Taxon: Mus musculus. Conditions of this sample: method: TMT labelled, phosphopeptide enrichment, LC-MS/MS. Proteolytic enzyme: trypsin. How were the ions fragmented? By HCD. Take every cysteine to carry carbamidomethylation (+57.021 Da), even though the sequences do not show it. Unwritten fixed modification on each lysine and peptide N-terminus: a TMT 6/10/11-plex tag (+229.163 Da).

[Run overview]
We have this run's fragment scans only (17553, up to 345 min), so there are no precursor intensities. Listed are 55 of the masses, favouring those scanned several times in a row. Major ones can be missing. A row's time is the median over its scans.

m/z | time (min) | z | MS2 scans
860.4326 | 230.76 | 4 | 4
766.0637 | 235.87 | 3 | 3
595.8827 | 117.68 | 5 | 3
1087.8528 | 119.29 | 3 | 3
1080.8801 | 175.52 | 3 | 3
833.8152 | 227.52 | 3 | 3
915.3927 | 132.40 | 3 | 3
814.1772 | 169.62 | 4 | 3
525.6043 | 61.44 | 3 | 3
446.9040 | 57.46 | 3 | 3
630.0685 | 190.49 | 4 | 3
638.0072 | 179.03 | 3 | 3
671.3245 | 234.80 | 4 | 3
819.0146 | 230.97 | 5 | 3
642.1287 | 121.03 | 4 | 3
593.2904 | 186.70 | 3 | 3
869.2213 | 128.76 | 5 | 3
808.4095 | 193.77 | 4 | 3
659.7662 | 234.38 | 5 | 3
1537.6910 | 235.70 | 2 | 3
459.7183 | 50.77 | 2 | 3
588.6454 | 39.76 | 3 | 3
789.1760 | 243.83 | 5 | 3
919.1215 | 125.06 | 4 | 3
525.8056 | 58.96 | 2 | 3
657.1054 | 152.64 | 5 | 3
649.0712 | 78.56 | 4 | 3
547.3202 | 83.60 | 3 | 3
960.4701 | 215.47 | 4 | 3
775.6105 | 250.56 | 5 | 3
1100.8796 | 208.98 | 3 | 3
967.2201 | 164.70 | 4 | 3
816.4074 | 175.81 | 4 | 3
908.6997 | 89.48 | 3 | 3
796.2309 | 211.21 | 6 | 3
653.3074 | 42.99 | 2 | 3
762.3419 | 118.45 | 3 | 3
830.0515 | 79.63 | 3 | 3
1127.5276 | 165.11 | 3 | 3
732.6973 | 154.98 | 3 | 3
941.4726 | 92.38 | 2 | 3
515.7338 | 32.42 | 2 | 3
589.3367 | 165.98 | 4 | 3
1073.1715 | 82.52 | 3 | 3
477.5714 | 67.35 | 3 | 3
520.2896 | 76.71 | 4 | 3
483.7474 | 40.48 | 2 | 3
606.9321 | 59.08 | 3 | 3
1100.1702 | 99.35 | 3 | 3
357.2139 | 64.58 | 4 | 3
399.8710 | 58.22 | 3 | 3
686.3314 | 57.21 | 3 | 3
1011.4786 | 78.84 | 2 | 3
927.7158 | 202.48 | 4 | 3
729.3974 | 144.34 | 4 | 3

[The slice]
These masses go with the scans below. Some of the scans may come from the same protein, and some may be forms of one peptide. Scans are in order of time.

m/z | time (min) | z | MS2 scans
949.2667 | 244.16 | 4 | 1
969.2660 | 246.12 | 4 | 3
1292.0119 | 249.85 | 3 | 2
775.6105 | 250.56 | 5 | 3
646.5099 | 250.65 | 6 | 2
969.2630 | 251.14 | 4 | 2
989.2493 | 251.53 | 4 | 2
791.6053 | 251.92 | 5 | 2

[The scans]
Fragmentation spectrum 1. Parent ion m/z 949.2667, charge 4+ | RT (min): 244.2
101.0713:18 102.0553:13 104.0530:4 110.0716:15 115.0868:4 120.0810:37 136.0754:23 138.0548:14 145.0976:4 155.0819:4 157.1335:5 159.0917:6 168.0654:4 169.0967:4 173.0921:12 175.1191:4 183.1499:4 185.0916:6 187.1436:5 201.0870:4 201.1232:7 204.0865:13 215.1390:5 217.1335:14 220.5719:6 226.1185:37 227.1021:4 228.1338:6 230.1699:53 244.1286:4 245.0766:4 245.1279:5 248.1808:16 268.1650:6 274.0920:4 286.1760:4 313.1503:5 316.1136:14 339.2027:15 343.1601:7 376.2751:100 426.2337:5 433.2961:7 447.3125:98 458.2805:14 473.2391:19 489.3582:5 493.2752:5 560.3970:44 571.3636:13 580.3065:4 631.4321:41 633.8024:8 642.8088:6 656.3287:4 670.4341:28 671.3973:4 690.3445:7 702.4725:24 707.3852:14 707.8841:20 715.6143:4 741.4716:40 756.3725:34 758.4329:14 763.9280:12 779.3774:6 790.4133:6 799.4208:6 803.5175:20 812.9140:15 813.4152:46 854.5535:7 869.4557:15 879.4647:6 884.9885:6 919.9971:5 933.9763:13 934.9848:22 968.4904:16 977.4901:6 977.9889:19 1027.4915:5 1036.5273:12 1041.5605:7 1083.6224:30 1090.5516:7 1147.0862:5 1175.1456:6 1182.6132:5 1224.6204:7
Proposed peptides:
  RLSNVSSSGS[+79.9663]INLLESPQLATLAEDVTAALAK | 0.25
  RLSNVSSS[+79.9663]GSINLLESPQLATLAEDVTAALAK | 0.20
  RLSNVSS[+79.9663]SGSINLLESPQLATLAEDVTAALAK | 0.15
  RLS[+79.9663]NVSSSGSINLLESPQLATLAEDVTAALAK | 0.15
The peaks do not settle the modification site.
Source protein: Microtubule-associated protein 2 (Map2, P20357), if the peptide is right
Fragment assignments (best match): 101.0713 -> immonium Q | 102.0553 -> immonium E | 226.1185 -> internal-TAA-H2O | 230.1699 -> whole tag | 244.1286 -> internal-TAA | 268.1650 -> internal-LAT-H2O | 286.1760 -> internal-LAT | 313.1503 -> internal-SPQ | 316.1136 -> internal-AED | 339.2027 -> internal-PQL | 376.2751 -> y1 | 426.2337 -> internal-SPQL | 447.3125 -> y2 | 560.3970 -> y3 | 631.4321 -> y4 | 633.8024 -> b10-H2O 2+ | 642.8088 -> b10 2+ | 690.3445 -> b11-H2O 2+ | 702.4725 -> y5 | 707.3852 -> b12-H3PO4 2+ | 707.8841 -> b12-H3PO4 2+ iso1 | 756.3725 -> b12 2+ | 763.9280 -> b13-H3PO4 2+ | 803.5175 -> y6 | 812.9140 -> b13 2+ | 869.4557 -> b14 2+ | 884.9885 -> b15-H3PO4 2+ | 933.9763 -> b15 2+ | 968.4904 -> b16-H2O 2+ | 977.4901 -> b16 2+

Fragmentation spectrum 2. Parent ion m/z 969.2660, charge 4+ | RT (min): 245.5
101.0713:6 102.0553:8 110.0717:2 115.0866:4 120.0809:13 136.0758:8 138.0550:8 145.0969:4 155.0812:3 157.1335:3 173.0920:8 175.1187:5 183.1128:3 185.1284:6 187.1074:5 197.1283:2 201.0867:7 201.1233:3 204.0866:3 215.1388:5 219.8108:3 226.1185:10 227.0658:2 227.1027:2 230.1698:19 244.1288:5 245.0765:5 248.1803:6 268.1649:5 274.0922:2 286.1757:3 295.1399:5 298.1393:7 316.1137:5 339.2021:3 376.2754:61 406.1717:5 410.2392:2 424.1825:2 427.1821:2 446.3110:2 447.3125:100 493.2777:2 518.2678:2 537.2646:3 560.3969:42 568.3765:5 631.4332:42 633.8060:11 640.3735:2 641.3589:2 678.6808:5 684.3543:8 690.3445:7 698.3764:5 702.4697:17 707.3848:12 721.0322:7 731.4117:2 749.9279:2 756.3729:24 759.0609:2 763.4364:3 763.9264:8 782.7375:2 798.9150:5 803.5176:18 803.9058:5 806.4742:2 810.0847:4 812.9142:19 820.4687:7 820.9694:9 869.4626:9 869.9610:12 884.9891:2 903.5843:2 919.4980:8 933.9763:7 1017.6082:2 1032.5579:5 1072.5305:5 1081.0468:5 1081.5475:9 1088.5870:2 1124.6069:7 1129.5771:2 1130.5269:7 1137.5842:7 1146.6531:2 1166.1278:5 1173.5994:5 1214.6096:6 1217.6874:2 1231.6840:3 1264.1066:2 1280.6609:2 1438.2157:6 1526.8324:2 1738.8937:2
Proposed peptides:
  RLSNVSSSGS[+79.9663]INLLES[+79.9663]PQLATLAEDVTAALAK | 0.25
  RLSNVSSS[+79.9663]GSINLLES[+79.9663]PQLATLAEDVTAALAK | 0.15
  RLSNVS[+79.9663]SSGSINLLES[+79.9663]PQLATLAEDVTAALAK | 0.15
  RLSNVSS[+79.9663]SGSINLLES[+79.9663]PQLATLAEDVTAALAK | 0.15
The peaks do not settle the modification site.
Source protein: Microtubule-associated protein 2 (Map2, P20357), if the peptide is right
Fragment assignments (best match): 101.0713 -> immonium Q | 102.0553 -> immonium E | 145.0969 -> internal-AT-CO | 155.0812 -> internal-AT-H2O | 157.1335 -> internal-LA-CO | 173.0920 -> internal-AT | 183.1128 -> internal-LS-H2O | 185.1284 -> internal-LA | 187.1074 -> internal-VS | 197.1283 -> internal-TL-H2O | 201.0867 -> internal-AE | 201.1233 -> internal-LS | 215.1388 -> internal-TL | 226.1185 -> internal-PQ | 227.0658 -> internal-ED-H2O | 230.1698 -> whole tag | 244.1288 -> internal-TAA | 245.0765 -> internal-ED | 268.1649 -> internal-LAT-H2O | 286.1757 -> internal-LAT | 316.1137 -> internal-AED | 339.2021 -> internal-PQL | 376.2754 -> y1 | 410.2392 -> internal-PQLA | 447.3125 -> y2 | 560.3969 -> y3 | 568.3765 -> b3-H2O | 631.4332 -> y4 | 633.8060 -> b10-H2O 2+ | 690.3445 -> b11-H2O 2+ | 702.4697 -> y5 | 707.3848 -> b12-H3PO4 2+ | 756.3729 -> b12 2+ | 763.9264 -> b13-H3PO4 2+ | 803.5176 -> y6 | 803.9058 -> b13-H2O 2+ | 812.9142 -> b13 2+ | 820.4687 -> b14-H3PO4 2+ | 820.9694 -> b14-H3PO4 2+ iso1 | 869.4626 -> b14 2+ | 869.9610 -> b14 2+ iso1 | 884.9891 -> b15-H3PO4 2+ | 933.9763 -> b15 2+ | 1017.6082 -> y8 | 1081.0468 -> b18-H3PO4 2+ | 1081.5475 -> b18-H3PO4 2+ iso1 | 1137.5842 -> b19-H3PO4 2+ | 1146.6531 -> y9 | 1217.6874 -> y10 | 1264.1066 -> b21-NH3 2+ | 1526.8324 -> b13-H3PO4

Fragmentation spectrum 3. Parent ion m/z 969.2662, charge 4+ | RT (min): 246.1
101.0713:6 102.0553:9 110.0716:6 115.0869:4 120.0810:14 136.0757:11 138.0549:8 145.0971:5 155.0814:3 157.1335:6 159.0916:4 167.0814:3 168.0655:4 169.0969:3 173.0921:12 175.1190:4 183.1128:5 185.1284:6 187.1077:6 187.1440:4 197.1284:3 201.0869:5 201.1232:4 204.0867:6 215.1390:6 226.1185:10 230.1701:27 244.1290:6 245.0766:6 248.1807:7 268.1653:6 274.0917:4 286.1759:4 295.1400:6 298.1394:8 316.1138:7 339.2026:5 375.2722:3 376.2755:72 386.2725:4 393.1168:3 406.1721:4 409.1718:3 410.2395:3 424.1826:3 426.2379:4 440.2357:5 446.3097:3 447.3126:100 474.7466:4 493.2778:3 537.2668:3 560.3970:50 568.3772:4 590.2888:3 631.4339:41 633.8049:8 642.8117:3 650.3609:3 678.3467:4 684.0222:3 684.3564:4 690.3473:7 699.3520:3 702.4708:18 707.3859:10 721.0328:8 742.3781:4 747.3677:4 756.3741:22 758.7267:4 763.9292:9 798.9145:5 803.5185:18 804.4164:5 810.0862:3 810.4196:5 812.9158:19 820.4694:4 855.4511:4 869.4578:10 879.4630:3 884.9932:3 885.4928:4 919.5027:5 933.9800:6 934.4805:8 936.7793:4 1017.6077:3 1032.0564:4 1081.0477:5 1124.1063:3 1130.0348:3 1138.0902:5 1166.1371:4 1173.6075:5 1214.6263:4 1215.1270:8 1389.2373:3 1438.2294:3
Proposed peptides:
  RLS[+79.9663]NVSSSGSINLLES[+79.9663]PQLATLAEDVTAALAK | 0.80
Source protein: Microtubule-associated protein 2 (Map2, P20357), if the peptide is right
Fragment assignments: 101.0713 -> immonium Q | 102.0553 -> immonium E | 145.0971 -> internal-AT-CO | 155.0814 -> internal-AT-H2O | 157.1335 -> internal-LA-CO | 169.0969 -> internal-VS-H2O | 173.0921 -> internal-AT | 183.1128 -> internal-SI-H2O | 185.1284 -> internal-LA | 187.1077 -> internal-VS | 187.1440 -> internal-TL-CO | 197.1284 -> internal-TL-H2O | 201.0869 -> internal-AE | 201.1232 -> internal-SI | 215.1390 -> internal-TL | 226.1185 -> internal-PQ | 230.1701 -> whole tag | 244.1290 -> internal-TAA | 245.0766 -> internal-ED | 268.1653 -> internal-LAT-H2O | 286.1759 -> internal-LAT | 316.1138 -> internal-AED | 339.2026 -> internal-PQL | 376.2755 -> y1 | 386.2725 -> b1 | 393.1168 -> internal-S[+79.9663]PQ | 410.2395 -> internal-PQLA | 440.2357 -> b5 2+ | 447.3126 -> y2 | 474.7466 -> b6-H2O 2+ | 560.3970 -> y3 | 568.3772 -> b3-H3PO4 | 590.2888 -> b9-H2O 2+ | 631.4339 -> y4 | 633.8049 -> b10-H2O 2+ | 642.8117 -> b10 2+ | 650.3609 -> b11-H3PO4 2+ | 690.3473 -> b11-H2O 2+ | 699.3520 -> b11 2+ | 702.4708 -> y5 | 707.3859 -> b12-H3PO4 2+ | 747.3677 -> b12-H2O 2+ | 756.3741 -> b12 2+ | 763.9292 -> b13-H3PO4 2+ | 803.5185 -> y6 | 812.9158 -> b13 2+ | 820.4694 -> b14-H3PO4 2+ | 869.4578 -> b14 2+ | 879.4630 -> b5 | 884.9932 -> b15-H3PO4 2+ | 885.4928 -> b15-H3PO4 2+ iso1 | 933.9800 -> b15 2+ | 934.4805 -> b15 2+ iso1 | 1017.6077 -> y8 | 1081.0477 -> b18-H3PO4 2+ | 1130.0348 -> b18 2+

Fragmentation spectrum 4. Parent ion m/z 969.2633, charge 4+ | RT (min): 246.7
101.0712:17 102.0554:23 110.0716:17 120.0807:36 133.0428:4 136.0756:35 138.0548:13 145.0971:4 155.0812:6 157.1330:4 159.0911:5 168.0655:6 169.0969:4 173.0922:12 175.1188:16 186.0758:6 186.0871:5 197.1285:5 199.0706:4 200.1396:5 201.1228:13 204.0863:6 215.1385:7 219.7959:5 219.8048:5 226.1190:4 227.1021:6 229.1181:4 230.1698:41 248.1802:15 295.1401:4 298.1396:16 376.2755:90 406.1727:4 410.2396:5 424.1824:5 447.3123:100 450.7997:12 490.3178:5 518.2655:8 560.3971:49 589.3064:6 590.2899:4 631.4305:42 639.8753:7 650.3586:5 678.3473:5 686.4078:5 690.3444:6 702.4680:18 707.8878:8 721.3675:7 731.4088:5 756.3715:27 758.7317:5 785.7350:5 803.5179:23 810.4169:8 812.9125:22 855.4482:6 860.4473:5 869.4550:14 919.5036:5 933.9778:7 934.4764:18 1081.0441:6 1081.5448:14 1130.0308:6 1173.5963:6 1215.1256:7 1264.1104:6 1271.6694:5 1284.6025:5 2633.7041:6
Proposed peptides:
  RLSNVSSS[+79.9663]GSINLLES[+79.9663]PQLATLAEDVTAALAK | 0.20
  RLSNVSS[+79.9663]SGSINLLES[+79.9663]PQLATLAEDVTAALAK | 0.20
  RLSNVS[+79.9663]SSGSINLLES[+79.9663]PQLATLAEDVTAALAK | 0.20
  RLSNVSSSGS[+79.9663]INLLES[+79.9663]PQLATLAEDVTAALAK | 0.15
The peaks do not settle the modification site.
Source protein: Microtubule-associated protein 2 (Map2, P20357), if the peptide is right
Fragment assignments (best match): 101.0712 -> immonium Q | 102.0554 -> immonium E | 145.0971 -> internal-AT-CO | 155.0812 -> internal-AT-H2O | 173.0922 -> internal-AT | 197.1285 -> internal-TL-H2O | 201.1228 -> internal-LS | 215.1385 -> internal-TL | 226.1190 -> internal-PQ | 230.1698 -> whole tag | 376.2755 -> y1 | 410.2396 -> internal-PQLA | 447.3123 -> y2 | 560.3971 -> y3 | 590.2899 -> b9-H2O 2+ | 631.4305 -> y4 | 650.3586 -> b11-H3PO4 2+ | 690.3444 -> b11-H2O 2+ | 702.4680 -> y5 | 756.3715 -> b12 2+ | 803.5179 -> y6 | 812.9125 -> b13 2+ | 860.4473 -> b14-H2O 2+ | 869.4550 -> b14 2+ | 933.9778 -> b15 2+ | 1081.0441 -> b18-H3PO4 2+ | 1081.5448 -> b18-H3PO4 2+ iso1 | 1130.0308 -> b18 2+ | 1264.1104 -> b21-NH3 2+ | 1284.6025 -> b10

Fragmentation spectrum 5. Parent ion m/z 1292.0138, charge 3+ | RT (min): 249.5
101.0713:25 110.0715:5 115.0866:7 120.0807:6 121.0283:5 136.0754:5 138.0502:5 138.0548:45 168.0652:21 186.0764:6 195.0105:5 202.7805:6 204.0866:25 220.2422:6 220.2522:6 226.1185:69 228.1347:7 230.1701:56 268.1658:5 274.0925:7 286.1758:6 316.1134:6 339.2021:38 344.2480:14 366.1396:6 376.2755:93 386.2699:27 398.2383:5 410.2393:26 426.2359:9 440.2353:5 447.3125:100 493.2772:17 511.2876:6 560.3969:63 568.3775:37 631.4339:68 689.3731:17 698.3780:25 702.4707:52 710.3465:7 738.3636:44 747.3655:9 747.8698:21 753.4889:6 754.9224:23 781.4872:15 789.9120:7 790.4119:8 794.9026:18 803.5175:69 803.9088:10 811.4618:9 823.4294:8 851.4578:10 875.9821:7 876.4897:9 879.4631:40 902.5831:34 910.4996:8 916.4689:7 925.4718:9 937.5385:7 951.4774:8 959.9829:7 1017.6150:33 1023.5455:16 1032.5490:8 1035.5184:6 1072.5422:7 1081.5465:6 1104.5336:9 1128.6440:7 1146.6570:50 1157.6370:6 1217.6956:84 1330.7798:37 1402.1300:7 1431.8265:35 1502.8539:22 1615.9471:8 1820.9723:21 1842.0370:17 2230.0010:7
Proposed peptides:
  RLS[+79.9663]NVSS[+79.9663]SGSINLLESPQLATLAEDVTAALAK | 0.35
  RLS[+79.9663]NVSSSGS[+79.9663]INLLESPQLATLAEDVTAALAK | 0.25
  RLS[+79.9663]NVSSS[+79.9663]GSINLLESPQLATLAEDVTAALAK | 0.15
  RLS[+79.9663]NVS[+79.9663]SSGSINLLESPQLATLAEDVTAALAK | 0.10
The peaks do not settle the modification site.
Source protein: Microtubule-associated protein 2 (Map2, P20357)
Fragment assignments (best match): 101.0713 -> immonium Q | 226.1185 -> internal-PQ | 228.1347 -> internal-IN | 230.1701 -> whole tag | 268.1658 -> internal-LAT-H2O | 286.1758 -> internal-LAT | 316.1134 -> internal-AED | 339.2021 -> internal-PQL | 376.2755 -> y1 | 386.2699 -> b1 | 410.2393 -> internal-PQLA | 426.2359 -> internal-SPQL | 440.2353 -> b5 2+ | 447.3125 -> y2 | 511.2876 -> internal-PQLAT | 560.3969 -> y3 | 568.3775 -> b3-H3PO4 | 631.4339 -> y4 | 702.4707 -> y5 | 747.3655 -> b12-H3PO4 2+ | 781.4872 -> b5-H3PO4 | 803.5175 -> y6 | 803.9088 -> b13-H3PO4 2+ | 879.4631 -> b5 | 902.5831 -> y7 | 1017.6150 -> y8 | 1035.5184 -> b7-H3PO4 | 1128.6440 -> y9-H2O | 1146.6570 -> y9 | 1217.6956 -> y10 | 1330.7798 -> y11 | 1431.8265 -> y12 | 1502.8539 -> y13 | 1615.9471 -> y14

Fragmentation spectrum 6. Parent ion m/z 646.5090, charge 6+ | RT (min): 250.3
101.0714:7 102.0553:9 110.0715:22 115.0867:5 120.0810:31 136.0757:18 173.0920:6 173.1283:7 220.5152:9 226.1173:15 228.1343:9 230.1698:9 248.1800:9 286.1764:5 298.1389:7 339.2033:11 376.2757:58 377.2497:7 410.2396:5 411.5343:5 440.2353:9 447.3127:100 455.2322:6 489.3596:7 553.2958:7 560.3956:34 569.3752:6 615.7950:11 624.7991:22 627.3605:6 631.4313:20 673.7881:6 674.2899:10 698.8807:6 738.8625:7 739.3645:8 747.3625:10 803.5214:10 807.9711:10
Proposed peptides: unknown

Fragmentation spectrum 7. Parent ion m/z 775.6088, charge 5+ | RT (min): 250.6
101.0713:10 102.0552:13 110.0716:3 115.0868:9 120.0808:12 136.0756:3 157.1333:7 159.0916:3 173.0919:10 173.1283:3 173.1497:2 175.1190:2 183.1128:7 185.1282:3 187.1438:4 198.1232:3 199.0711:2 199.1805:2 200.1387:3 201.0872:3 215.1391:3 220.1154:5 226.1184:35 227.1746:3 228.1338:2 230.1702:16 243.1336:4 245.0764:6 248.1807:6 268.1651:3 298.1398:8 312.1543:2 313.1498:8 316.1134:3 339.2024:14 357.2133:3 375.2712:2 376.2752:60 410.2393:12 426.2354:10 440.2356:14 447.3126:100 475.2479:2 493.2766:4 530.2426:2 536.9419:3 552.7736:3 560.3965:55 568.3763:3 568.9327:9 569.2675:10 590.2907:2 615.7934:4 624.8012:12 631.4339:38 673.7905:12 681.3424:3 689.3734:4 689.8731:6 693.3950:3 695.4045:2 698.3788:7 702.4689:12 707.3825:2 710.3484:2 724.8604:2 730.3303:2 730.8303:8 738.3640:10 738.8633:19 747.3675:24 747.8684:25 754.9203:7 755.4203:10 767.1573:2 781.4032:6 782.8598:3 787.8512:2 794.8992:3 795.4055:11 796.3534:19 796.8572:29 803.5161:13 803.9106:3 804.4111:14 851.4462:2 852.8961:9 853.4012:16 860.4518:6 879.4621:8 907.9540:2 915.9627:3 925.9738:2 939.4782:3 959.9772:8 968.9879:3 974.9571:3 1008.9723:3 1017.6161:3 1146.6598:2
Proposed peptides:
  RLS[+79.9663]NVSS[+79.9663]SGSINLLESPQLATLAEDVTAALAK | 0.30
  RLS[+79.9663]NVSSS[+79.9663]GSINLLESPQLATLAEDVTAALAK | 0.25
  RLS[+79.9663]NVS[+79.9663]SSGSINLLESPQLATLAEDVTAALAK | 0.20
  RLS[+79.9663]NVSSSGS[+79.9663]INLLESPQLATLAEDVTAALAK | 0.10
The peaks do not settle the modification site.
Source protein: Microtubule-associated protein 2 (Map2, P20357)
Fragment assignments (best match): 101.0713 -> immonium Q | 102.0552 -> immonium E | 157.1333 -> internal-LA-CO | 173.0919 -> internal-AT | 185.1282 -> internal-LA | 187.1438 -> internal-TL-CO | 198.1232 -> internal-PQ-CO | 199.1805 -> internal-LL-CO | 200.1387 -> internal-IN-CO | 201.0872 -> internal-AE | 215.1391 -> internal-TL | 226.1184 -> internal-PQ | 227.1746 -> internal-LL | 228.1338 -> internal-IN | 230.1702 -> whole tag | 243.1336 -> internal-LE | 245.0764 -> internal-ED | 313.1498 -> internal-SPQ | 316.1134 -> internal-AED | 339.2024 -> internal-PQL | 357.2133 -> internal-ATLA | 376.2752 -> y1 | 410.2393 -> internal-PQLA | 426.2354 -> internal-SPQL | 440.2356 -> b5 2+ | 447.3126 -> y2 | 560.3965 -> y3 | 568.3763 -> b3-H3PO4 | 590.2907 -> b9-H3PO4 2+ | 631.4339 -> y4 | 673.7905 -> b10-H2O 2+ | 702.4689 -> y5 | 730.3303 -> b11-H2O 2+ | 730.8303 -> b11-NH3 2+ | 747.3675 -> b12-H3PO4 2+ | 747.8684 -> b12-H3PO4 2+ iso1 | 787.8512 -> b12-NH3 2+ | 796.3534 -> b12 2+ | 796.8572 -> b12 2+ iso1 | 803.5161 -> y6 | 803.9106 -> b13-H3PO4 2+ | 852.8961 -> b13 2+ | 853.4012 -> b13 2+ iso1 | 860.4518 -> b14-H3PO4 2+ | 879.4621 -> b5 | 1008.9723 -> b16-NH3 2+ | 1017.6161 -> y8 | 1146.6598 -> y9

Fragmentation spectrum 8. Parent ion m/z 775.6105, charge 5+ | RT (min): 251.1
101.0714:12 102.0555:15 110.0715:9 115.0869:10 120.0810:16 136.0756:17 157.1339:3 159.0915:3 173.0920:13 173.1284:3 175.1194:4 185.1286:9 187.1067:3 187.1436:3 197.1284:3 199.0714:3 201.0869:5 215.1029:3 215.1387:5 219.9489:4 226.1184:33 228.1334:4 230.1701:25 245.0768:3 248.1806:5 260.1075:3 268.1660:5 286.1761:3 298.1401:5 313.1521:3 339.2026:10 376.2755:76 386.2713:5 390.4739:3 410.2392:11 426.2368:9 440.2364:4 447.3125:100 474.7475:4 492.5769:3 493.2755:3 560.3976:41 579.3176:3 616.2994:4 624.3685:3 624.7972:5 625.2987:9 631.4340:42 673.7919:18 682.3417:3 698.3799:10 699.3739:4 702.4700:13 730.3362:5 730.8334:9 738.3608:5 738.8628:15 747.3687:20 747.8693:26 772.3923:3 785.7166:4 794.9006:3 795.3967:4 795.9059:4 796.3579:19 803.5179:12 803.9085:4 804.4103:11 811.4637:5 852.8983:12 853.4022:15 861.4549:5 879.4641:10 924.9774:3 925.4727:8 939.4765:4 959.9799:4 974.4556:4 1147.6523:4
Proposed peptides:
  RLS[+79.9663]NVS[+79.9663]SSGSINLLESPQLATLAEDVTAALAK | 0.60
  RLS[+79.9663]NVSSSGS[+79.9663]INLLESPQLATLAEDVTAALAK | 0.10
  RLS[+79.9663]NVSS[+79.9663]SGSINLLESPQLATLAEDVTAALAK | 0.10
  RLS[+79.9663]NVSSS[+79.9663]GSINLLESPQLATLAEDVTAALAK | 0.05
The peaks do not settle the modification site.
Source protein: Microtubule-associated protein 2 (Map2, P20357)
Fragment assignments (best match): 101.0714 -> immonium Q | 102.0555 -> immonium E | 157.1339 -> internal-LA-CO | 173.0920 -> internal-AT | 185.1286 -> internal-LA | 187.1067 -> internal-DV-CO | 187.1436 -> internal-TL-CO | 197.1284 -> internal-TL-H2O | 201.0869 -> internal-AE | 215.1029 -> internal-DV | 215.1387 -> internal-TL | 226.1184 -> internal-PQ | 228.1334 -> internal-IN | 230.1701 -> whole tag | 245.0768 -> internal-ED | 268.1660 -> internal-LAT-H2O | 286.1761 -> internal-LAT | 313.1521 -> internal-SPQ | 339.2026 -> internal-PQL | 376.2755 -> y1 | 386.2713 -> b1 | 410.2392 -> internal-PQLA | 426.2368 -> internal-SPQL | 440.2364 -> b5 2+ | 447.3125 -> y2 | 474.7475 -> b6-H3PO4 2+ | 560.3976 -> y3 | 624.3685 -> internal-PQLATL | 631.4340 -> y4 | 673.7919 -> b10-H2O 2+ | 702.4700 -> y5 | 730.3362 -> b11-H2O 2+ | 747.3687 -> b12-H3PO4 2+ | 747.8693 -> b12-H3PO4 2+ iso1 | 796.3579 -> b12 2+ | 803.5179 -> y6 | 803.9085 -> b13-H3PO4 2+ | 852.8983 -> b13 2+ | 853.4022 -> b13 2+ iso1 | 861.4549 -> b5-H2O | 879.4641 -> b5 | 924.9774 -> b15-H3PO4 2+

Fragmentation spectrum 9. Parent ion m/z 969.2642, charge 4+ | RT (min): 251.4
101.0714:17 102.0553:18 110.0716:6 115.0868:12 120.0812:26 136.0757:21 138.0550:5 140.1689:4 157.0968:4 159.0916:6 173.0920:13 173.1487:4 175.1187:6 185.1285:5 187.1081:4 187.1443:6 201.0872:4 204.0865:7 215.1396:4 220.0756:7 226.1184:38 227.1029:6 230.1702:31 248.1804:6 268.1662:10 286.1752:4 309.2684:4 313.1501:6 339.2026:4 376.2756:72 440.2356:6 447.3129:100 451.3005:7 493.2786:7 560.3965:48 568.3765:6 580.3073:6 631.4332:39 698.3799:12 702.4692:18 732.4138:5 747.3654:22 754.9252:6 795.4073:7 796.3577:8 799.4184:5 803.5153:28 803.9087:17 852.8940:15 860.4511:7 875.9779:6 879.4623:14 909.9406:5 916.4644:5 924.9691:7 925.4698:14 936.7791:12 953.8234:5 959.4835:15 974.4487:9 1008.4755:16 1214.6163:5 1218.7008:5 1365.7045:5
Proposed peptides:
  RLS[+79.9663]NVSSSGS[+79.9663]INLLESPQLATLAEDVTAALAK | 0.30
  RLS[+79.9663]NVSS[+79.9663]SGSINLLESPQLATLAEDVTAALAK | 0.20
  RLS[+79.9663]NVSSS[+79.9663]GSINLLESPQLATLAEDVTAALAK | 0.20
  RLS[+79.9663]NVS[+79.9663]SSGSINLLESPQLATLAEDVTAALAK | 0.10
The peaks do not settle the modification site.
Source protein: Microtubule-associated protein 2 (Map2, P20357)
Fragment assignments (best match): 101.0714 -> immonium Q | 102.0553 -> immonium E | 173.0920 -> internal-AT | 185.1285 -> internal-LA | 187.1081 -> internal-VS | 187.1443 -> internal-TL-CO | 201.0872 -> internal-AE | 215.1396 -> internal-TL | 226.1184 -> internal-PQ | 230.1702 -> whole tag | 268.1662 -> internal-LAT-H2O | 286.1752 -> internal-LAT | 313.1501 -> internal-SPQ | 339.2026 -> internal-PQL | 376.2756 -> y1 | 440.2356 -> b5 2+ | 447.3129 -> y2 | 560.3965 -> y3 | 568.3765 -> b3-H3PO4 | 631.4332 -> y4 | 702.4692 -> y5 | 747.3654 -> b12-H3PO4 2+ | 796.3577 -> b12 2+ | 803.5153 -> y6 | 803.9087 -> b13-H3PO4 2+ | 852.8940 -> b13 2+ | 860.4511 -> b14-H3PO4 2+ | 879.4623 -> b5 | 924.9691 -> b15-H3PO4 2+ | 925.4698 -> b15-H3PO4 2+ iso1 | 1008.4755 -> b16-H2O 2+

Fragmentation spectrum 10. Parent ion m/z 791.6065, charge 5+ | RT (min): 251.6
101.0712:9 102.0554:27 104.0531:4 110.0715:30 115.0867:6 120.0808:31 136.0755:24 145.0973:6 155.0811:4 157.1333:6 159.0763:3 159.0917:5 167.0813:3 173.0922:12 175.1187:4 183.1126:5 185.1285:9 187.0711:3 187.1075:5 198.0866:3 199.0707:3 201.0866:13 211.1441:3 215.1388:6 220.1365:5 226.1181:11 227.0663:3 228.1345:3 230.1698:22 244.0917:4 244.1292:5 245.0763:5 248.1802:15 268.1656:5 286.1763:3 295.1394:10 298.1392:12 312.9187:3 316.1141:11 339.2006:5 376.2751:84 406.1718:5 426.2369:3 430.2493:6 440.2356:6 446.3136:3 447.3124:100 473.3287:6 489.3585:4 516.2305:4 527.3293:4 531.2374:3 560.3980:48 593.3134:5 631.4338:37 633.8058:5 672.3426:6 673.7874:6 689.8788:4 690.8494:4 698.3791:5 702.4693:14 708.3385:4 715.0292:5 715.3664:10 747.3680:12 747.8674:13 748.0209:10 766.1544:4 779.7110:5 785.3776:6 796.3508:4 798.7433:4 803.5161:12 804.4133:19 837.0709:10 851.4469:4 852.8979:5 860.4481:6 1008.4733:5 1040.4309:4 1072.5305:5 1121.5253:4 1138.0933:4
Proposed peptides:
  RLS[+79.9663]NVS[+79.9663]SSGSINLLES[+79.9663]PQLATLAEDVTAALAK | 0.15
  RLS[+79.9663]NVSSS[+79.9663]GSINLLES[+79.9663]PQLATLAEDVTAALAK | 0.15
  RLS[+79.9663]NVSS[+79.9663]SGSINLLES[+79.9663]PQLATLAEDVTAALAK | 0.15
  RLS[+79.9663]NVSSSGS[+79.9663]INLLES[+79.9663]PQLATLAEDVTAALAK | 0.15
The peaks do not settle the modification site.
Source protein: Microtubule-associated protein 2 (Map2, P20357), if the peptide is right
Fragment assignments (best match): 101.0712 -> immonium Q | 102.0554 -> immonium E | 226.1181 -> internal-TAA-H2O | 230.1698 -> whole tag | 244.1292 -> internal-TAA | 268.1656 -> internal-LAT-H2O | 286.1763 -> internal-LAT | 316.1141 -> internal-AED | 339.2006 -> internal-PQL | 376.2751 -> y1 | 440.2356 -> b5 2+ | 447.3124 -> y2 | 560.3980 -> y3 | 631.4338 -> y4 | 633.8058 -> b10-H3PO4 2+ | 673.7874 -> b10-H2O 2+ | 702.4693 -> y5 | 747.3680 -> b12-H3PO4 2+ | 747.8674 -> b12-H3PO4 2+ iso1 | 796.3508 -> b12 2+ | 803.5161 -> y6 | 852.8979 -> b13 2+ | 860.4481 -> b14-H3PO4 2+ | 1008.4733 -> b16-H3PO4 2+

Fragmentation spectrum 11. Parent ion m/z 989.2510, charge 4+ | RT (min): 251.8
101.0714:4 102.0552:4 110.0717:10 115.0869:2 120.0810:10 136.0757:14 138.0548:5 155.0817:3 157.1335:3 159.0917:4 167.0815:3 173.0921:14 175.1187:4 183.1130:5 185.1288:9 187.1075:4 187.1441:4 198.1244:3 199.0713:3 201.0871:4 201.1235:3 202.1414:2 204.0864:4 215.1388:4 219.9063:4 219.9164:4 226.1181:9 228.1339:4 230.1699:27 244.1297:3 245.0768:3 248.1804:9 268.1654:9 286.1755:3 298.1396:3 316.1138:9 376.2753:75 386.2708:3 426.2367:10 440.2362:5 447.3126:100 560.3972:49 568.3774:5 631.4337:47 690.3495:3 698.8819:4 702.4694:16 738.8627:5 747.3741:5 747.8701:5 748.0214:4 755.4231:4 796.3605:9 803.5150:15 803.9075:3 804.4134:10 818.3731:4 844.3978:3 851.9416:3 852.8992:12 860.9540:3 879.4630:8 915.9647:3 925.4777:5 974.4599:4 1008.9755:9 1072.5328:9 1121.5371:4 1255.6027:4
Proposed peptides:
  RLS[+79.9663]NVSS[+79.9663]SGSINLLES[+79.9663]PQLATLAEDVTAALAK | 0.20
  RLS[+79.9663]NVS[+79.9663]SSGSINLLES[+79.9663]PQLATLAEDVTAALAK | 0.20
  RLS[+79.9663]NVSSS[+79.9663]GSINLLES[+79.9663]PQLATLAEDVTAALAK | 0.20
  RLS[+79.9663]NVSSSGS[+79.9663]INLLES[+79.9663]PQLATLAEDVTAALAK | 0.15
The peaks do not settle the modification site.
Source protein: Microtubule-associated protein 2 (Map2, P20357), if the peptide is right
Fragment assignments (best match): 101.0714 -> immonium Q | 102.0552 -> immonium E | 155.0817 -> internal-AT-H2O | 157.1335 -> internal-LA-CO | 173.0921 -> internal-AT | 183.1130 -> internal-SI-H2O | 185.1288 -> internal-LA | 187.1075 -> internal-VS | 187.1441 -> internal-TL-CO | 198.1244 -> internal-PQ-CO | 201.0871 -> internal-AE | 201.1235 -> internal-SI | 215.1388 -> internal-TL | 226.1181 -> internal-PQ | 228.1339 -> internal-IN | 230.1699 -> whole tag | 244.1297 -> internal-TAA | 245.0768 -> internal-ED | 268.1654 -> internal-LAT-H2O | 286.1755 -> internal-LAT | 316.1138 -> internal-AED | 376.2753 -> y1 | 386.2708 -> b1 | 440.2362 -> b5 2+ | 447.3126 -> y2 | 560.3972 -> y3 | 568.3774 -> b3-H3PO4 | 631.4337 -> y4 | 690.3495 -> b11-H3PO4 2+ | 702.4694 -> y5 | 747.3741 -> b12-H3PO4 2+ | 747.8701 -> b12-H3PO4 2+ iso1 | 796.3605 -> b12 2+ | 803.5150 -> y6 | 803.9075 -> b13-H3PO4 2+ | 852.8992 -> b13 2+ | 879.4630 -> b5

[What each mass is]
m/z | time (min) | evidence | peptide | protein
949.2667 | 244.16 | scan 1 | RLSNVSSSGS[+79.9663]INLLESPQLATLAEDVTAALAK (only a guess) | Map2, if the peptide is right
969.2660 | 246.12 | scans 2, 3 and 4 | RLS[+79.9663]NVSSSGSINLLES[+79.9663]PQLATLAEDVTAALAK (uncertain) | Map2, if the peptide is right
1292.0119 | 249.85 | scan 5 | RLS[+79.9663]NVSS[+79.9663]SGSINLLESPQLATLAEDVTAALAK (site uncertain) | Map2
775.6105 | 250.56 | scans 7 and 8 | RLS[+79.9663]NVS[+79.9663]SSGSINLLESPQLATLAEDVTAALAK (site uncertain) | Map2
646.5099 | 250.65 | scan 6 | unassigned | -
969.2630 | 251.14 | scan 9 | RLS[+79.9663]NVSSSGS[+79.9663]INLLESPQLATLAEDVTAALAK (site uncertain) | Map2
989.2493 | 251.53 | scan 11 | RLS[+79.9663]NVSS[+79.9663]SGSINLLES[+79.9663]PQLATLAEDVTAALAK (only a guess) | Map2, if the peptide is right
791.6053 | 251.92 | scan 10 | RLS[+79.9663]NVS[+79.9663]SSGSINLLES[+79.9663]PQLATLAEDVTAALAK (only a guess) | Map2, if the peptide is right